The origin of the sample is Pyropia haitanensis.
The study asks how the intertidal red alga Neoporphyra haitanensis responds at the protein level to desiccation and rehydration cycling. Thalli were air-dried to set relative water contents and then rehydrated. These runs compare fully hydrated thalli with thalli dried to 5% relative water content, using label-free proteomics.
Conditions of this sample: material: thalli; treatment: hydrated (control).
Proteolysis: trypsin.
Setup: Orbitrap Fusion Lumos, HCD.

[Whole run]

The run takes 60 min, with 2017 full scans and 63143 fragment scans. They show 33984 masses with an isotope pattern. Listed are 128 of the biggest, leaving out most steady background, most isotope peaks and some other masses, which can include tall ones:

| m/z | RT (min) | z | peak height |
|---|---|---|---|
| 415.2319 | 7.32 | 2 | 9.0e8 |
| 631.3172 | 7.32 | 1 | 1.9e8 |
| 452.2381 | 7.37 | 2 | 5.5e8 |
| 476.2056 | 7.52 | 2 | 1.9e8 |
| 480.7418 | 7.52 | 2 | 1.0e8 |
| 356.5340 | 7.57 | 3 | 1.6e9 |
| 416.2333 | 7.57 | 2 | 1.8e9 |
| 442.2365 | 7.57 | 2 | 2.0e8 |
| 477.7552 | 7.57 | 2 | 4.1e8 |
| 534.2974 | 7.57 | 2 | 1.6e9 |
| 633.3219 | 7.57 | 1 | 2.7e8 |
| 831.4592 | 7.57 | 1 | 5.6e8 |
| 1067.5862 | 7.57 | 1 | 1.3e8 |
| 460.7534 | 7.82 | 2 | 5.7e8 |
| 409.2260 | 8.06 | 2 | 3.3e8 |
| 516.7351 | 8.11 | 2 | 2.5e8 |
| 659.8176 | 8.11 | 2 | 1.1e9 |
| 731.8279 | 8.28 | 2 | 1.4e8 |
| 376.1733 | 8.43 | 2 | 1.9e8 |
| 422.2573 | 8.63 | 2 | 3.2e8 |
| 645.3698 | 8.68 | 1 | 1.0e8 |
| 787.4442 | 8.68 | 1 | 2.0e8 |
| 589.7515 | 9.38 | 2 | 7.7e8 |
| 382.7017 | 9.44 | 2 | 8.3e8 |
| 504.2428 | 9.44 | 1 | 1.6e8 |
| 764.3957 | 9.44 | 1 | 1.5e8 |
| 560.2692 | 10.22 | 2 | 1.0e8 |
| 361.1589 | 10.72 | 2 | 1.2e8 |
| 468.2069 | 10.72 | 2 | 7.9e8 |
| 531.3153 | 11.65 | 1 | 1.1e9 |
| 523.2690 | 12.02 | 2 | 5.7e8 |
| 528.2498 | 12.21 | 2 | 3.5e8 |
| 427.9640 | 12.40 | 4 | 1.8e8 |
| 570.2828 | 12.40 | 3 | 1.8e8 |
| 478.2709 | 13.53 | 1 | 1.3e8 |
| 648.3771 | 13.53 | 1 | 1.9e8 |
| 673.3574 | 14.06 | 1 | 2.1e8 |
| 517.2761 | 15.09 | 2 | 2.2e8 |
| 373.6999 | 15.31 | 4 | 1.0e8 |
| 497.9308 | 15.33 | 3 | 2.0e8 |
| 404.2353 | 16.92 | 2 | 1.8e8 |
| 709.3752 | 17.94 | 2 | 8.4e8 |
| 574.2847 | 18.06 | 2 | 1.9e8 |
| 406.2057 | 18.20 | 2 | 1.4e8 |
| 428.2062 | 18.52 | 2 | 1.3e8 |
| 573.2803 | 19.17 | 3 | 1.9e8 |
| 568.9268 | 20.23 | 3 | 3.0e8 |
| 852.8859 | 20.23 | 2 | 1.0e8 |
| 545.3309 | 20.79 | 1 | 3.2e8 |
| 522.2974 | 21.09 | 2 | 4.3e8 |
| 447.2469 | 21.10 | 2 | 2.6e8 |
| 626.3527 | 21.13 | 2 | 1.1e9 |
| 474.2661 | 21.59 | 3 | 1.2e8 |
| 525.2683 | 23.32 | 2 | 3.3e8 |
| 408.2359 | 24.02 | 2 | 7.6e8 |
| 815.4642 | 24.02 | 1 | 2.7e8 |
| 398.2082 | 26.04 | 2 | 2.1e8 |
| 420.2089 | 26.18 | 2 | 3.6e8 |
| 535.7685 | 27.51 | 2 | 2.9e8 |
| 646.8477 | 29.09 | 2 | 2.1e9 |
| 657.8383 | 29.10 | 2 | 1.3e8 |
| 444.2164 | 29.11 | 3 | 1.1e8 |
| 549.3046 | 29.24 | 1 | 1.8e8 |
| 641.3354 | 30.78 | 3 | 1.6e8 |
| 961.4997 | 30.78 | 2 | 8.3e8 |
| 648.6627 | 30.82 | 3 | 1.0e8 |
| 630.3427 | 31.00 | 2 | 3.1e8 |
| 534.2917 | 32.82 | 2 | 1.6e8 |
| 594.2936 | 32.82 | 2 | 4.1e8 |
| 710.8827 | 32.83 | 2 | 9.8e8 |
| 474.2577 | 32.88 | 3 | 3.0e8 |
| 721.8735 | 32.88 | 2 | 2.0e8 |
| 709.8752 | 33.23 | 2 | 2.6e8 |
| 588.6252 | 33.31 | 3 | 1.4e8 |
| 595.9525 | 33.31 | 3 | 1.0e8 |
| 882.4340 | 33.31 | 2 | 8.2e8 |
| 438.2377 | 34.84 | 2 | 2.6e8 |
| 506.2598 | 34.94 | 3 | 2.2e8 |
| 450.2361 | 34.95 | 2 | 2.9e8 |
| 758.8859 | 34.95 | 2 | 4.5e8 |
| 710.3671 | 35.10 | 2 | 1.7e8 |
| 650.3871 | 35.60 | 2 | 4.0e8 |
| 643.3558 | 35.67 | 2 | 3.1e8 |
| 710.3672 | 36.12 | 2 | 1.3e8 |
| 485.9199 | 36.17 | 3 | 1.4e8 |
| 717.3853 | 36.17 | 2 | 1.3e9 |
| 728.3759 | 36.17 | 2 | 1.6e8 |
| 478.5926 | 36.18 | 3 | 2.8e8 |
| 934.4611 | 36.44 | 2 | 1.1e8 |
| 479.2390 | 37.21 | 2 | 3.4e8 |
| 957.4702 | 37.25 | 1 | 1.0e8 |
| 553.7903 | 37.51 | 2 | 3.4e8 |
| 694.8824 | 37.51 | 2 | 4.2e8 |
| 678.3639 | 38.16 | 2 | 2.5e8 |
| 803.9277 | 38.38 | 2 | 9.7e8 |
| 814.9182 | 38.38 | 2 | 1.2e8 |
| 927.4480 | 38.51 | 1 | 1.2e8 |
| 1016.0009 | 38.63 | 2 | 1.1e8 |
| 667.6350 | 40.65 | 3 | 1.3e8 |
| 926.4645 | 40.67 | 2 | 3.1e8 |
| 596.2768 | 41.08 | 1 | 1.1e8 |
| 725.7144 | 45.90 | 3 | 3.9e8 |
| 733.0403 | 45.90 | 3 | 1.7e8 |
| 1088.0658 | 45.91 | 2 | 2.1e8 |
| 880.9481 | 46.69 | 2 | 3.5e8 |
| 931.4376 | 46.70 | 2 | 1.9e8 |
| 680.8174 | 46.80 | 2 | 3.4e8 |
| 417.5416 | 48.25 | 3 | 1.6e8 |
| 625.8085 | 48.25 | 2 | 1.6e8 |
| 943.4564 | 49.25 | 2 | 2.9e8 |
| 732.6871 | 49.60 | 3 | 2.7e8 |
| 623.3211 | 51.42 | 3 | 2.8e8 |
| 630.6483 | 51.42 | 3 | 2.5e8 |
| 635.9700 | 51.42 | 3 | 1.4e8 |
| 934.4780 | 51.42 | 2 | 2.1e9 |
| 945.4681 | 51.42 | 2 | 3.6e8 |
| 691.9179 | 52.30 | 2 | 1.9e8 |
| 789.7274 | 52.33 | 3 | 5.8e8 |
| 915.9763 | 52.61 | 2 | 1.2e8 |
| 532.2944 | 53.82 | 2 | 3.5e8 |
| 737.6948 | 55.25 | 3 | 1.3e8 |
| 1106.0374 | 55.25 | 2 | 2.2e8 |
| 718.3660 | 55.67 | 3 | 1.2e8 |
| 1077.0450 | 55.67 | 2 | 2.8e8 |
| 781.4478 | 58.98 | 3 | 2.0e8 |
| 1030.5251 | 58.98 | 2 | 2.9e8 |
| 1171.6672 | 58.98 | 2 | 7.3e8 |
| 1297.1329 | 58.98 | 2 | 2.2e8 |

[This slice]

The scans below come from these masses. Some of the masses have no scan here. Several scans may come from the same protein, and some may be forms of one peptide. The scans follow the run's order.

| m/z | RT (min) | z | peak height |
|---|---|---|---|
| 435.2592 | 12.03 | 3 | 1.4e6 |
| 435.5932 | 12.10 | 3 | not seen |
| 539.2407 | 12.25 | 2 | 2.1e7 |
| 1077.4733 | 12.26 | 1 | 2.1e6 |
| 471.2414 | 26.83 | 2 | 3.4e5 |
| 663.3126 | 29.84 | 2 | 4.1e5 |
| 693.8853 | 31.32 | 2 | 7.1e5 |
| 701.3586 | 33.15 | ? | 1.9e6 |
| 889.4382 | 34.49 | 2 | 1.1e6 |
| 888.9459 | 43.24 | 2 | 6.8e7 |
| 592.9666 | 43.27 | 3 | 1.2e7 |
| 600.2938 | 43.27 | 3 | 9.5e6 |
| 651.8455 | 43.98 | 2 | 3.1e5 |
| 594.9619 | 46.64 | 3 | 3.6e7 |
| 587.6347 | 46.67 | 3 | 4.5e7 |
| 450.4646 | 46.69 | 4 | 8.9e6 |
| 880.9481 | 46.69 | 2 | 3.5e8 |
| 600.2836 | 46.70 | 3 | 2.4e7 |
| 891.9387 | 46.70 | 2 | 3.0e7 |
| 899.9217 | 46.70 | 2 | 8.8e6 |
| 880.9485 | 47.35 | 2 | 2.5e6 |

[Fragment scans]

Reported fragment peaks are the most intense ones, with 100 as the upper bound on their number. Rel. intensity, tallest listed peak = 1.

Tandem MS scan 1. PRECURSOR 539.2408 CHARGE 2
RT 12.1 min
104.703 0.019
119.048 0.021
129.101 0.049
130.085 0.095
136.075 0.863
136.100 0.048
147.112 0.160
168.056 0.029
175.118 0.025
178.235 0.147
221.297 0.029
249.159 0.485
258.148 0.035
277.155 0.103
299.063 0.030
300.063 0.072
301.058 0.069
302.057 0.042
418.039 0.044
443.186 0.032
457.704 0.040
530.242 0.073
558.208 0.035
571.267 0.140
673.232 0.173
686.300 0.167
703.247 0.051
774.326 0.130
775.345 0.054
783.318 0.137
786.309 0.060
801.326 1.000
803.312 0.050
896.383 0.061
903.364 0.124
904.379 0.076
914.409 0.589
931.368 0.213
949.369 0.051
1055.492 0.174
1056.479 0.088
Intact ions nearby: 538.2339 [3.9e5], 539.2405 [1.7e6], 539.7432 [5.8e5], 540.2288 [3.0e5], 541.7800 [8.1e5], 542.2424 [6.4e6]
Ranked matches:
#1 YLDDSSVEK plus a sodium ion in place of a proton (+21.982 Da), site not determined: highly likely, 90%
What each peak is: 801.326 is y7; 136.075 is imm. Y; 914.409 is y8; 249.159 is a2; 931.368 is b8; 686.300 is y6; 147.112 is y1; 571.267 is y5; 783.318 is y7-H2O; 277.155 is b2; 130.085 is y1-NH3; 530.242 is precursor-H2O++; 896.383 is y8-H2O; 129.101 is y1-H2O; 457.704 is y8++

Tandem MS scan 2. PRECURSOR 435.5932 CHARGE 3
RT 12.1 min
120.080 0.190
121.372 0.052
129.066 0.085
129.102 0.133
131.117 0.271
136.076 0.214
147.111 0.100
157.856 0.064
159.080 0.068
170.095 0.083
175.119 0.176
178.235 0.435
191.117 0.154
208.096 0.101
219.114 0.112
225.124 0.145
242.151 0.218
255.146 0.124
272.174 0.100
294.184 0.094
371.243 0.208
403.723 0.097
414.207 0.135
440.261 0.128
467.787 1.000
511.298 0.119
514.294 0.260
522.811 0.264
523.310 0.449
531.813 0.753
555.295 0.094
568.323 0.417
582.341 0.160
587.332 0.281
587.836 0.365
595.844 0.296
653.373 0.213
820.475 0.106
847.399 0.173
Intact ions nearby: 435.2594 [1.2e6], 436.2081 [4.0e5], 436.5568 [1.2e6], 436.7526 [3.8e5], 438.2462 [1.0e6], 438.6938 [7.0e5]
Ranked matches:
#1 LQQPLRPAGAPR via the M+1 peak: almost certain, 99%
What each peak is: 467.787 is y9++; 531.813 is y10++; 568.323 is y6; 587.836 is y11-NH3++ M+1; 595.844 is y11++; 587.332 is y11-NH3++; 242.151 is b2; 175.119 is y1; 225.124 is b2-NH3; 255.146 is y2-NH3; 820.475 is y8-NH3; 272.174 is y2; 129.066 is internal AG

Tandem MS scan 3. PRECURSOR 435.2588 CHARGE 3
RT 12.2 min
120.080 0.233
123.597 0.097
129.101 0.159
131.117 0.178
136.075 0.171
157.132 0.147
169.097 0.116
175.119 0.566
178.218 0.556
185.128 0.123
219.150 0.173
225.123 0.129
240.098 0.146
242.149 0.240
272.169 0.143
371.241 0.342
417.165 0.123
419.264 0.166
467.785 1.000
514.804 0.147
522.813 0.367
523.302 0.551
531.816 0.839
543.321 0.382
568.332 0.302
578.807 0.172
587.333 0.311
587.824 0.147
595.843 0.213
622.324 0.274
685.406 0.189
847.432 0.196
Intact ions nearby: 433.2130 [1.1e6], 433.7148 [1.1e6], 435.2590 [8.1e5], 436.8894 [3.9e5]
Ranked matches:
#1 LQQPLRPAGAPR: highly likely, 95%
What each peak is: 467.785 is y9++; 531.816 is y10++; 175.119 is y1; 523.302 is y10-NH3++; 587.333 is y11-NH3++; 242.149 is b2; 595.843 is y11++; 419.264 is y8++; 272.169 is y2; 225.123 is b2-NH3; 169.097 is internal PA

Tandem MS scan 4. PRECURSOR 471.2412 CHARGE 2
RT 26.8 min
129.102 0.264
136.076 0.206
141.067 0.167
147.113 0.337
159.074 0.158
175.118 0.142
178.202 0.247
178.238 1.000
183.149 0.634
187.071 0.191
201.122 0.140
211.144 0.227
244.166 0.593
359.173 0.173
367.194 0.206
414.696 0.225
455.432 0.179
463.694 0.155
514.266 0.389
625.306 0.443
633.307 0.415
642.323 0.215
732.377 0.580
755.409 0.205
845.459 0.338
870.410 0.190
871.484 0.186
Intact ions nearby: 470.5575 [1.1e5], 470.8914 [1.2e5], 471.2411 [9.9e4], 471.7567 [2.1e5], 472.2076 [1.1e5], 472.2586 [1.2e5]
Ranked matches:
#1 ADLQFGYK: highly likely, 95%
What each peak is: 514.266 is y4; 147.113 is y1; 129.102 is y1-H2O; 642.323 is y5; 367.194 is y3; 136.076 is imm. Y; 755.409 is y6; 187.071 is b2; 159.074 is a2

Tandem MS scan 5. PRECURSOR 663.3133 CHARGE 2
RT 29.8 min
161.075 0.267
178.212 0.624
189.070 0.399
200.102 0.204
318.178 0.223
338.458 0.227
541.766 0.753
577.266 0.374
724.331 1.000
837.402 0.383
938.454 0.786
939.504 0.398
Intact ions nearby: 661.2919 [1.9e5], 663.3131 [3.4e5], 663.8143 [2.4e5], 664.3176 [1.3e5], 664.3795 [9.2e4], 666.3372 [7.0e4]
Ranked matches:
#1 GMAQTIFSGDGNK: almost certain, 99%
What each peak is: 724.331 is y7; 938.454 is y9; 189.070 is b2; 837.402 is y8; 577.266 is y6; 161.075 is a2; 318.178 is y3; 200.102 is internal AQ

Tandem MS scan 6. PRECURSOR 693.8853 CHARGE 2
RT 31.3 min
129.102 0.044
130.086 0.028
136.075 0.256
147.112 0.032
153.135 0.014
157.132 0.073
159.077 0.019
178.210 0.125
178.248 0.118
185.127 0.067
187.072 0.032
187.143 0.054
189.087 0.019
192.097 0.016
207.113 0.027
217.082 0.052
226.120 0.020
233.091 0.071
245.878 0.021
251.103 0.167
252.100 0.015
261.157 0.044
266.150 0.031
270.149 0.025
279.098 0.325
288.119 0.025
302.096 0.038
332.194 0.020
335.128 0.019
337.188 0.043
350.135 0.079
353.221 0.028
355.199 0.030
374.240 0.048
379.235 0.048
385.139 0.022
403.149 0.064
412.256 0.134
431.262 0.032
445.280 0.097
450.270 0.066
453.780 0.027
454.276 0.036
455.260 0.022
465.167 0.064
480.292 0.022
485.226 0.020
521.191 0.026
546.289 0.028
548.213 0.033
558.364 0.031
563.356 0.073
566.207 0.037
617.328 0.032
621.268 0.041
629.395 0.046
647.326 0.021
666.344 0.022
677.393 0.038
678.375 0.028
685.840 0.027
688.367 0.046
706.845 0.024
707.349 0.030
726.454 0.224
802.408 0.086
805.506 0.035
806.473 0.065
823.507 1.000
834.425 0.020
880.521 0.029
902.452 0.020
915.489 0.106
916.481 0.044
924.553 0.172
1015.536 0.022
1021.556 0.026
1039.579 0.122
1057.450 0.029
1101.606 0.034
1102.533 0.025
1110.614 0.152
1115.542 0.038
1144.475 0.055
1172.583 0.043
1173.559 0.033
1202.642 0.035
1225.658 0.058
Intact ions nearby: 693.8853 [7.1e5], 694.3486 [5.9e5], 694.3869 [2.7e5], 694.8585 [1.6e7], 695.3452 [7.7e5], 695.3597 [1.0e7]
Ranked matches:
#1 AITSVINAADVQGK: highly likely, 90%
What each peak is: 915.489 is y9; 802.408 is y8; 157.132 is a2; 185.127 is b2; 688.367 is y7; 129.102 is y1-H2O; 1202.642 is y12; 1101.606 is y11; 617.328 is y6; 431.262 is y4; 147.112 is y1; 355.199 is b4-H2O; 130.086 is y1-NH3; 546.289 is y5; 332.194 is y3

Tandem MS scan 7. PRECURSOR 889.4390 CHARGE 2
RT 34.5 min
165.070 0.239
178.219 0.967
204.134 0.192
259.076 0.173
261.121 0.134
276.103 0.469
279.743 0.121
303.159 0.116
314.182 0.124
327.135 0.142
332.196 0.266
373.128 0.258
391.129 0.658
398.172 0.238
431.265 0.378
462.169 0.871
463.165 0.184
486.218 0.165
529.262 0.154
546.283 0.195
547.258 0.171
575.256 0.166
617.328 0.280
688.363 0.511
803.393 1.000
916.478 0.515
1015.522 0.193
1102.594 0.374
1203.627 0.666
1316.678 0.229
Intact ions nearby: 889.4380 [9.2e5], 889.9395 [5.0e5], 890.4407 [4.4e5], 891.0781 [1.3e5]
Against scan 6, this peptide measures about 391.11 Da heavier. Shared peaks include that scan's y3, y4, y5, y6 and y7.
Ranked matches:
#1 M[Oxidation]QDAITSVIN[Deamidated]AADVQGK: almost certain, 99%
What each peak is: 803.393 is y8; 462.169 is b4; 1203.627 is y12; 391.129 is b3; 916.478 is y9; 688.363 is y7; 276.103 is b2; 431.265 is y4; 1102.594 is y11; 617.328 is y6; 332.196 is y3; 398.172 is b4-CH4SO; 546.283 is y5; 204.134 is y2; 259.076 is b2-NH3; 547.258 is a5; 575.256 is b5; 529.262 is y5-NH3; 314.182 is y3-H2O

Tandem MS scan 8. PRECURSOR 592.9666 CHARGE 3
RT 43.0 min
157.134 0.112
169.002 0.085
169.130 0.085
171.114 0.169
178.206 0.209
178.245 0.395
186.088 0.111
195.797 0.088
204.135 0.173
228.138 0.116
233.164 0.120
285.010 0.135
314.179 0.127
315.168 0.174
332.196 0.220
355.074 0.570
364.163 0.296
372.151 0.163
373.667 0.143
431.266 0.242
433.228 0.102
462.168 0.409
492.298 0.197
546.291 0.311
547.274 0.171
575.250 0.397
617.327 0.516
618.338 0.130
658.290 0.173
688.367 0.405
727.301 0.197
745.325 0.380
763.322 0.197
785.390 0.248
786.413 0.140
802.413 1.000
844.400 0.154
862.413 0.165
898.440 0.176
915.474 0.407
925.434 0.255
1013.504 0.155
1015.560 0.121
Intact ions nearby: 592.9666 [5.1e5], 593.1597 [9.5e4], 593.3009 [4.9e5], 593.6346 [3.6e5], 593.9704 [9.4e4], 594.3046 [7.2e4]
Relative to scan 7, this peptide measures about 0.99 Da lighter. The peaks in common include scan 7's b4, b5, y2, y3, y4, y5, y6 and y7. Moved by the same mass: scan 7's y8 to 802.413, y9 to 915.474.
Ranked matches:
#1 M[Oxidation]QDAITSVINAADVQGK: almost certain, 99%
What each peak is: 802.413 is y8; 617.327 is y6; 462.168 is b4; 915.474 is y9; 688.367 is y7; 575.250 is b5; 745.325 is b7-H2O; 546.291 is y5; 785.390 is y8-NH3; 431.266 is y4; 332.196 is y3; 763.322 is b7; 315.168 is y3-NH3; 204.135 is y2; 658.290 is b6-H2O; 862.413 is b8; 372.151 is internal NAAD; 844.400 is b8-H2O; 228.138 is internal IN; 186.088 is internal NA

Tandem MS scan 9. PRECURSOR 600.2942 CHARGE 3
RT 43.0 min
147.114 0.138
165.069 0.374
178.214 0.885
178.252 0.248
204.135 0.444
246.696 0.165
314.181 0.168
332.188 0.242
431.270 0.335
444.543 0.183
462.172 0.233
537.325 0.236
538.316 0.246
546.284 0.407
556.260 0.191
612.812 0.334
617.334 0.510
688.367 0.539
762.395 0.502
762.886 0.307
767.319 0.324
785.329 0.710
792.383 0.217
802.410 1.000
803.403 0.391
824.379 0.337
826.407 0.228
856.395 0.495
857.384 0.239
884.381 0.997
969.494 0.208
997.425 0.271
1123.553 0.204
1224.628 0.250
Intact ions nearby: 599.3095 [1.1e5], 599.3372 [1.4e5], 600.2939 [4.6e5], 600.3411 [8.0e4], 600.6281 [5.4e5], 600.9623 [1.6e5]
Ranked matches: no peptide assigned

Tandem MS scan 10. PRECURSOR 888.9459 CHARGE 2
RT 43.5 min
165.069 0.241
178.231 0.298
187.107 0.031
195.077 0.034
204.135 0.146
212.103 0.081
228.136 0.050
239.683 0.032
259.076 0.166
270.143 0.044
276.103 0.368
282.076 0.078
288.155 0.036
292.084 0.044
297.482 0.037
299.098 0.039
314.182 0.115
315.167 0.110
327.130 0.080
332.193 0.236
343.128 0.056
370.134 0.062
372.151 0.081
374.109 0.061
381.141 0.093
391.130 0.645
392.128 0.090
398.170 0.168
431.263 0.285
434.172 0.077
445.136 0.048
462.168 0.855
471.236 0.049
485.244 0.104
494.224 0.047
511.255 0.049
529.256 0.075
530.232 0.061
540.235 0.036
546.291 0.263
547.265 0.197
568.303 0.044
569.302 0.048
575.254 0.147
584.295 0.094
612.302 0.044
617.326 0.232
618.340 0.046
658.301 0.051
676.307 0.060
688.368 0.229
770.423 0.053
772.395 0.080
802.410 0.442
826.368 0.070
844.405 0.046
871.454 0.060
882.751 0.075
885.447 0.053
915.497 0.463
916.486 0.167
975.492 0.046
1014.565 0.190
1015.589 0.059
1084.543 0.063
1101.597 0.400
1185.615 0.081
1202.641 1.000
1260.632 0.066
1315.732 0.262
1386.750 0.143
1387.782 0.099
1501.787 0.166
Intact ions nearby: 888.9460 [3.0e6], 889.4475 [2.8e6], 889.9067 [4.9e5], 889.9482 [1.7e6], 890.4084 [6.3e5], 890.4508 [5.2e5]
The same neutral mass as scan 8, at another charge. The peaks in common include that scan's b5, y2, y3, y4, y5, y6, y7 and y8.
Ranked matches:
#1 M[Oxidation]QDAITSVINAADVQGK: almost certain, 99%
What each peak is: 1202.641 is y12; 462.168 is b4; 391.130 is b3; 915.497 is y9; 802.410 is y8; 1101.597 is y11; 276.103 is b2; 431.263 is y4; 546.291 is y5; 1315.732 is y13; 332.193 is y3; 617.326 is y6; 688.368 is y7; 1014.565 is y10; 398.170 is b4-CH4SO; 259.076 is b2-NH3; 1501.787 is y15; 575.254 is b5; 204.135 is y2; 1386.750 is y14; 314.182 is y3-H2O; 315.167 is y3-NH3; 212.103 is b2-CH4SO; 372.151 is internal NAAD; 1185.615 is y12-NH3; 327.130 is b3-CH4SO; 434.172 is a4; 529.256 is y5-NH3; 374.109 is b3-NH3; 676.307 is b6; 228.136 is internal IN; 511.255 is b5-CH4SO; 445.136 is b4-NH3; 975.492 is b9; 612.302 is b6-CH4SO; 288.155 is internal TSV; 187.107 is y2-NH3

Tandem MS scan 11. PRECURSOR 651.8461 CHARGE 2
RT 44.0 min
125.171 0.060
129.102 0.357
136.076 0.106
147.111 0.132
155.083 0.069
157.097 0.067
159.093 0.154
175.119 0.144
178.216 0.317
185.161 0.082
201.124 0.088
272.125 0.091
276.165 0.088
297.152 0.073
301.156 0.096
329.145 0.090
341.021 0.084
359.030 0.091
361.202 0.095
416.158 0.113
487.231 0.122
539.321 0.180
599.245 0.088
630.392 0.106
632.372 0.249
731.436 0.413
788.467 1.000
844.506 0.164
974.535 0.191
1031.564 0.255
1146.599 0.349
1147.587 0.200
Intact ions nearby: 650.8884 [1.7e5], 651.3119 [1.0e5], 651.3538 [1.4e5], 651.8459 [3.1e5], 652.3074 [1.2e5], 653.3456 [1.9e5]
Ranked matches:
#1 GVDGWGTQLLTR: almost certain, 99%
What each peak is: 788.467 is y7; 731.436 is y6; 129.102 is a2; 1146.599 is y10; 1031.564 is y9; 974.535 is y8; 159.093 is imm. W; 175.119 is y1; 416.158 is internal DGWG; 630.392 is y5; 272.125 is b3; 329.145 is b4; 276.165 is y2; 157.097 is b2

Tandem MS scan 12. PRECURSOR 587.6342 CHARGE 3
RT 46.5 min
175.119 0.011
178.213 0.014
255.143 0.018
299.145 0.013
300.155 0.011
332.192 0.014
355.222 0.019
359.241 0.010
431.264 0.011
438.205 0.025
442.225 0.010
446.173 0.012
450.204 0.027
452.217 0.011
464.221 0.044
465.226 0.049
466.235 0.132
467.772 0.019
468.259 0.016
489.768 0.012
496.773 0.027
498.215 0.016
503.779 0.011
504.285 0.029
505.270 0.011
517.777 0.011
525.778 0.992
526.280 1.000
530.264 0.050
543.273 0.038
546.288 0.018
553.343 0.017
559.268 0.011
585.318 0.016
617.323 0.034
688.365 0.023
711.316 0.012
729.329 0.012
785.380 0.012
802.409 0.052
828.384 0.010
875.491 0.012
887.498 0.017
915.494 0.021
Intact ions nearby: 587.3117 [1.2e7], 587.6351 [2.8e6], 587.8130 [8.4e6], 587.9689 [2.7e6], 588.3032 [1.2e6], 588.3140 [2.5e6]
Against scan 10, this peptide measures about 16.00 Da lighter. The peaks in common include that scan's y3, y4, y5, y6, y7, y8 and y9. Shifted by that mass: that scan's b4 to 446.173.
Ranked matches:
#1 MQDAITSVINAADVQGK: highly likely, 90%
What each peak is: 802.409 is y8; 617.323 is y6; 688.365 is y7; 915.494 is y9; 546.288 is y5; 332.192 is y3; 729.329 is b7-H2O; 785.380 is y8-NH3; 446.173 is b4; 431.264 is y4

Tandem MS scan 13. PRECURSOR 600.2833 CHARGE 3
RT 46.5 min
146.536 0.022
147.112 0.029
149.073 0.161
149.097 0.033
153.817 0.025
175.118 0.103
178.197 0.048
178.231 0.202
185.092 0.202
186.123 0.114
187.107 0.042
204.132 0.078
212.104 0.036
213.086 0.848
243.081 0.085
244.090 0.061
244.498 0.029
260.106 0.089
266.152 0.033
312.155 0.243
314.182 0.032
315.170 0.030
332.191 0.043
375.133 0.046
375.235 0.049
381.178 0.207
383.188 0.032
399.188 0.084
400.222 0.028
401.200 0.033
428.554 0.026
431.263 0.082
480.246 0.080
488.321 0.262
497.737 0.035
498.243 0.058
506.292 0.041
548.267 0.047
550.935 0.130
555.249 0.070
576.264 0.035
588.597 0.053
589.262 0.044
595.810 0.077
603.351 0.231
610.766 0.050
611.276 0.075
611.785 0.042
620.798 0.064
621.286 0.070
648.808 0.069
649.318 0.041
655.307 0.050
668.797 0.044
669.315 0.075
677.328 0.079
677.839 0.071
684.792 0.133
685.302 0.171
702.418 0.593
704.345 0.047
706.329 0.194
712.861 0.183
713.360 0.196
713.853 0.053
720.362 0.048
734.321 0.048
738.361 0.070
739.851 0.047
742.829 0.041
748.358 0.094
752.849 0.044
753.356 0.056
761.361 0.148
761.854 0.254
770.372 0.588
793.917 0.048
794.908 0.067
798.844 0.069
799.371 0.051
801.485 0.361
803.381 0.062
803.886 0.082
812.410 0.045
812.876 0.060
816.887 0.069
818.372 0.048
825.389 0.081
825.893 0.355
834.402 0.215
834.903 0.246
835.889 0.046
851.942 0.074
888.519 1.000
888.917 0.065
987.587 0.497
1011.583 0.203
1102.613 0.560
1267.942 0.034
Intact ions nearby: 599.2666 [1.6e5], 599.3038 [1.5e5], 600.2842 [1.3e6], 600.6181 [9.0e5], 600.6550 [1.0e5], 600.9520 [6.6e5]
Compared with scan 8, the neutral mass is about 21.95 Da heavier. Recurring here: that scan's y2, y3 and y4.
Ranked matches:
#1 MQDAITSVINAADVQGK plus a calcium ion in place of two protons (+37.947 Da), site not determined: highly likely, 90%
What each peak is: 770.372 is y15++; 825.893 is y16-NH3++; 761.854 is y15-NH3++; 834.903 is y16++ M+1; 834.402 is y16++; 713.360 is y14++ M+1; 712.861 is y14++; 761.361 is y15-H2O++; 186.123 is y2-H2O; 260.106 is b2; 243.081 is b2-NH3; 431.263 is y4; 825.389 is y16-H2O++; 677.328 is y13++; 204.132 is y2; 620.798 is y12++; 704.345 is y14-NH3++; 375.133 is b3; 332.191 is y3; 187.107 is y2-NH3; 611.785 is y12-H2O++; 401.200 is internal DAIT; 314.182 is y3-H2O; 315.170 is y3-NH3; 147.112 is y1

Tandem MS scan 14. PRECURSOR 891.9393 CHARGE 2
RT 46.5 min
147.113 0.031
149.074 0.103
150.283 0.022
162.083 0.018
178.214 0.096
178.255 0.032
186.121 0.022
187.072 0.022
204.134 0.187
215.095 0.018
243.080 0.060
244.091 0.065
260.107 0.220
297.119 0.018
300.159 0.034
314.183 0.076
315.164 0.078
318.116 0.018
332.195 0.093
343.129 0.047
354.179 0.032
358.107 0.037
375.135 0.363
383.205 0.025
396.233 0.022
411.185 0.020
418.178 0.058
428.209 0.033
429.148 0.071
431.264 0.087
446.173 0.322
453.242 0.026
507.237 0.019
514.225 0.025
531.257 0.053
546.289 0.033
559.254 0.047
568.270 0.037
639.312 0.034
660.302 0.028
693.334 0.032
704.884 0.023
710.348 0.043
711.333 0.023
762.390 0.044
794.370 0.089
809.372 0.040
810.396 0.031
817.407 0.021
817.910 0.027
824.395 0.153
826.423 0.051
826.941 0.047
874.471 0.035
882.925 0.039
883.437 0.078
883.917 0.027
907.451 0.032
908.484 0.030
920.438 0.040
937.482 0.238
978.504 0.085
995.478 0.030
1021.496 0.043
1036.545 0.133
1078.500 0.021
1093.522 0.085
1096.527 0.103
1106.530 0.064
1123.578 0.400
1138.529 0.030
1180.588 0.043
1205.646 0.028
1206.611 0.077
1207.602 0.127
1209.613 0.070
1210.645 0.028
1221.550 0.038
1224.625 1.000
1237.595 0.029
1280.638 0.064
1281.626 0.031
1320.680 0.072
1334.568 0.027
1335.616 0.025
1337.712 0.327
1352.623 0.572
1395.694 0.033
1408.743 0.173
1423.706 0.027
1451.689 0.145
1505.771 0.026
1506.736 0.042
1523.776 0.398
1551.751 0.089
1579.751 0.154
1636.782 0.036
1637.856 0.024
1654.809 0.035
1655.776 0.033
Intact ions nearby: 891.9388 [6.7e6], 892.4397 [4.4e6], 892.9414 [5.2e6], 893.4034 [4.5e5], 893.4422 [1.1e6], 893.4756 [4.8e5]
Compared with scan 12, the neutral mass is about 21.98 Da heavier. Shared peaks include that scan's b4, y3 and y4. Moved by the same mass: scan 12's y5 to 568.270, y6 to 639.312, y7 to 710.348, y8 to 824.395, y9 to 937.482.
Ranked matches:
#1 MQDAITSVINAADVQGK plus a sodium ion in place of a proton (+21.982 Da), site not determined: highly likely, 90%
What each peak is: 1224.625 is y12; 1352.623 is b13; 1123.578 is y11; 1523.776 is y15; 375.135 is b3; 1337.712 is y13; 446.173 is b4; 937.482 is y9; 260.107 is b2; 204.134 is y2; 1408.743 is y14; 1579.751 is b15; 824.395 is y8; 1451.689 is b14; 1036.545 is y10; 1207.602 is y12-NH3; 332.195 is y3; 1551.751 is a15; 431.264 is y4; 315.164 is y3-NH3; 883.437 is precursor-NH3++; 1206.611 is y12-H2O; 314.183 is y3-H2O; 1320.680 is y13-NH3; 429.148 is b4-NH3; 243.080 is b2-NH3; 418.178 is a4; 826.423 is y16++; 559.254 is b5; 762.390 is y15++; 710.348 is y7; 1506.736 is y15-NH3; 920.438 is y9-NH3; 882.925 is precursor-H2O++; 358.107 is b3-NH3; 568.270 is y5; 1636.782 is b16; 300.159 is internal DAI; 639.312 is y6; 147.113 is y1; 660.302 is b6; 817.910 is y16-NH3++; 1505.771 is y15-H2O; 704.884 is y14++; 187.072 is internal DA; 817.407 is y16-H2O++

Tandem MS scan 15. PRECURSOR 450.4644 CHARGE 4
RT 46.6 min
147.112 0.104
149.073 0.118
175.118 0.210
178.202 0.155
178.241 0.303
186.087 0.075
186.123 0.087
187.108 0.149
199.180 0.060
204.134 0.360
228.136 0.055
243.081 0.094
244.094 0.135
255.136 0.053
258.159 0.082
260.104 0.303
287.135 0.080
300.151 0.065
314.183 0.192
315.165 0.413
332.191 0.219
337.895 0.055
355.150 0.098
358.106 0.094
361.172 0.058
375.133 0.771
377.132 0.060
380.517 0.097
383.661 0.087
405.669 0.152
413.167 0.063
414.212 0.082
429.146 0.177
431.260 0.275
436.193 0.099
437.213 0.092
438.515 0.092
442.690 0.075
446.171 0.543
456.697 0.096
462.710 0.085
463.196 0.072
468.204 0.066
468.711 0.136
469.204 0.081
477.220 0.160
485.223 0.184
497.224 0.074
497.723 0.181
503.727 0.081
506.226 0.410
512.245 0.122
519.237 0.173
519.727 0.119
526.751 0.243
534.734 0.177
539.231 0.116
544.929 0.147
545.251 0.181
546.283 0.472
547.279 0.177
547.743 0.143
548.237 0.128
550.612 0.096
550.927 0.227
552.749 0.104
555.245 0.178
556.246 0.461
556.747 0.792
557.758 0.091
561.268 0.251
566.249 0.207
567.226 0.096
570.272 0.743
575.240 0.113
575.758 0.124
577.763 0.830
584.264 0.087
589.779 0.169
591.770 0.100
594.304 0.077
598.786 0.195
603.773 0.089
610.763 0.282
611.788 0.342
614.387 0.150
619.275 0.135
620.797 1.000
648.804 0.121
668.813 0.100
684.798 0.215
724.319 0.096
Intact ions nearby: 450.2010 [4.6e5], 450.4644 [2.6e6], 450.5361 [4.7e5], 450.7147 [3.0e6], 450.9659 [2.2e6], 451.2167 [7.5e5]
The same neutral mass as scan 13, in a different charge state and at about the same time. The peaks in common include scan 13's b2, b3, y1, y2, y3, y4 and y12++.
Ranked matches:
#1 MQDAITSVINAADVQGK with a calcium ion in place of two protons (+37.947 Da); the site is not settled: highly likely, 90%
What each peak is: 620.797 is y12++; 375.133 is b3; 570.272 is y11++; 446.171 is b4; 315.165 is y3-NH3; 204.134 is y2; 611.788 is y12-H2O++; 260.104 is b2; 431.260 is y4; 561.268 is y11-H2O++; 526.751 is y10++; 332.191 is y3; 314.183 is y3-H2O; 429.146 is b4-NH3; 477.220 is y9++; 187.108 is y2-NH3; 468.711 is y9-NH3++; 147.112 is y1; 668.813 is y13-NH3++; 355.150 is y7-NH3++; 358.106 is b3-NH3; 243.081 is b2-NH3; 186.123 is y2-H2O

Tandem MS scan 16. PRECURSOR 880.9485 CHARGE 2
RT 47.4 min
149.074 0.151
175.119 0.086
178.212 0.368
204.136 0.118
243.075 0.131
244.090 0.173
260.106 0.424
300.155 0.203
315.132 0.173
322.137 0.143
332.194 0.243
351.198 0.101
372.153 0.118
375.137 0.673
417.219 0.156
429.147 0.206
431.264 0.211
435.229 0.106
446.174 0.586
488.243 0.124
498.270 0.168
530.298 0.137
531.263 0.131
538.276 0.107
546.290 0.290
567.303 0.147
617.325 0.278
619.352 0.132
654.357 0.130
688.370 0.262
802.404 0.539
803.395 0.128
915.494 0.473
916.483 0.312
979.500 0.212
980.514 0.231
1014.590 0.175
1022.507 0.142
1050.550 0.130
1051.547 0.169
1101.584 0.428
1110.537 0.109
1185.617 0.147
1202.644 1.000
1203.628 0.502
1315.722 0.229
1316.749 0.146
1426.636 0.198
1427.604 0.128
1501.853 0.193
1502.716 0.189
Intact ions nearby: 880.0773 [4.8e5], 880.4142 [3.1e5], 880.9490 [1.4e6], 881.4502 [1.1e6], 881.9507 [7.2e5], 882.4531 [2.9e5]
Same neutral mass as scan 12, in a different charge state. The peaks in common include that scan's b4, y3, y4, y5, y6, y7, y8 and y9.
Ranked matches:
#1 MQDAITSVINAADVQGK: almost certain, 99%
What each peak is: 1202.644 is y12; 375.137 is b3; 446.174 is b4; 802.404 is y8; 915.494 is y9; 1101.584 is y11; 260.106 is b2; 546.290 is y5; 617.325 is y6; 688.370 is y7; 332.194 is y3; 1315.722 is y13; 431.264 is y4; 429.147 is b4-NH3; 300.155 is internal DAI; 315.132 is internal QDA; 1185.617 is y12-NH3; 243.075 is b2-NH3; 204.136 is y2; 372.153 is internal NAAD

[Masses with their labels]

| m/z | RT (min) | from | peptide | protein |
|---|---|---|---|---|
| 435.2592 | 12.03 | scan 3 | LQQPLRPAGAPR | Uncharacterized protein (A0ACC3CC44) |
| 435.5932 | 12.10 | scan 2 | LQQPLRPAGAPR via the M+1 peak | Uncharacterized protein (A0ACC3CC44) |
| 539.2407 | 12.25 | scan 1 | YLDDSSVEK, carrying a sodium ion in place of a proton (+21.982 Da) at an undetermined site | apcB |
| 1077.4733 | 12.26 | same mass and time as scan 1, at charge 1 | YLDDSSVEK plus a sodium ion in place of a proton (+21.982 Da), site not determined | apcB |
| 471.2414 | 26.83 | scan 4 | ADLQFGYK | Uncharacterized protein (A0ACC3CC44) |
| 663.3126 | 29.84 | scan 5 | GMAQTIFSGDGNK | Uncharacterized protein (A0ACC3CC44) |
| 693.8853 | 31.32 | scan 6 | AITSVINAADVQGK | apcB |
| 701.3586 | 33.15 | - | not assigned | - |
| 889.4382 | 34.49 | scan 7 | M[Oxidation]QDAITSVIN[Deamidated]AADVQGK | apcB |
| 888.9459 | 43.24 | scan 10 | M[Oxidation]QDAITSVINAADVQGK | apcB |
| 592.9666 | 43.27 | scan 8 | M[Oxidation]QDAITSVINAADVQGK | apcB |
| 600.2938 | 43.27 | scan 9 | not assigned | - |
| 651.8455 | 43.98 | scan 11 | GVDGWGTQLLTR | Uncharacterized protein (A0ACC3CC44) |
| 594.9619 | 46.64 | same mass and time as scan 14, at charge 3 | MQDAITSVINAADVQGK with a sodium ion in place of a proton (+21.982 Da); the site is not settled | apcB |
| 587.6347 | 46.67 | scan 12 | MQDAITSVINAADVQGK | apcB |
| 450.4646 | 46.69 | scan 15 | MQDAITSVINAADVQGK and a calcium ion in place of two protons (+37.947 Da), position not fixed by the fragments | apcB |
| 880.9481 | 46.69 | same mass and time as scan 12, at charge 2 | MQDAITSVINAADVQGK | apcB |
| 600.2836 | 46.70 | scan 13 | MQDAITSVINAADVQGK, carrying a calcium ion in place of two protons (+37.947 Da) at an undetermined site | apcB |
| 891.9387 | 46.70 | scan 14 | MQDAITSVINAADVQGK plus a sodium ion in place of a proton (+21.982 Da), site not determined | apcB |
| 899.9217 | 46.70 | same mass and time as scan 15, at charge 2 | MQDAITSVINAADVQGK plus a calcium ion in place of two protons (+37.947 Da), site not determined | apcB |
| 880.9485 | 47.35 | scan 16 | MQDAITSVINAADVQGK | apcB |

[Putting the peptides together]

- Scans 1, 6, 7, 8, 10, 12, 13, 14, 15 and 16: 3 peptides of Allophycocyanin beta chain (apcB, P59857, Pyropia yezoensis). These scans cover residues 1-26 of its 161 residues.
- Scans 2, 3, 4, 5 and 11: 4 peptides of Uncharacterized protein (I4F81_010250, A0ACC3CC44, Pyropia yezoensis). These scans cover residues 74-85, 145-157, 174-181 and 186-197 of its 224 residues.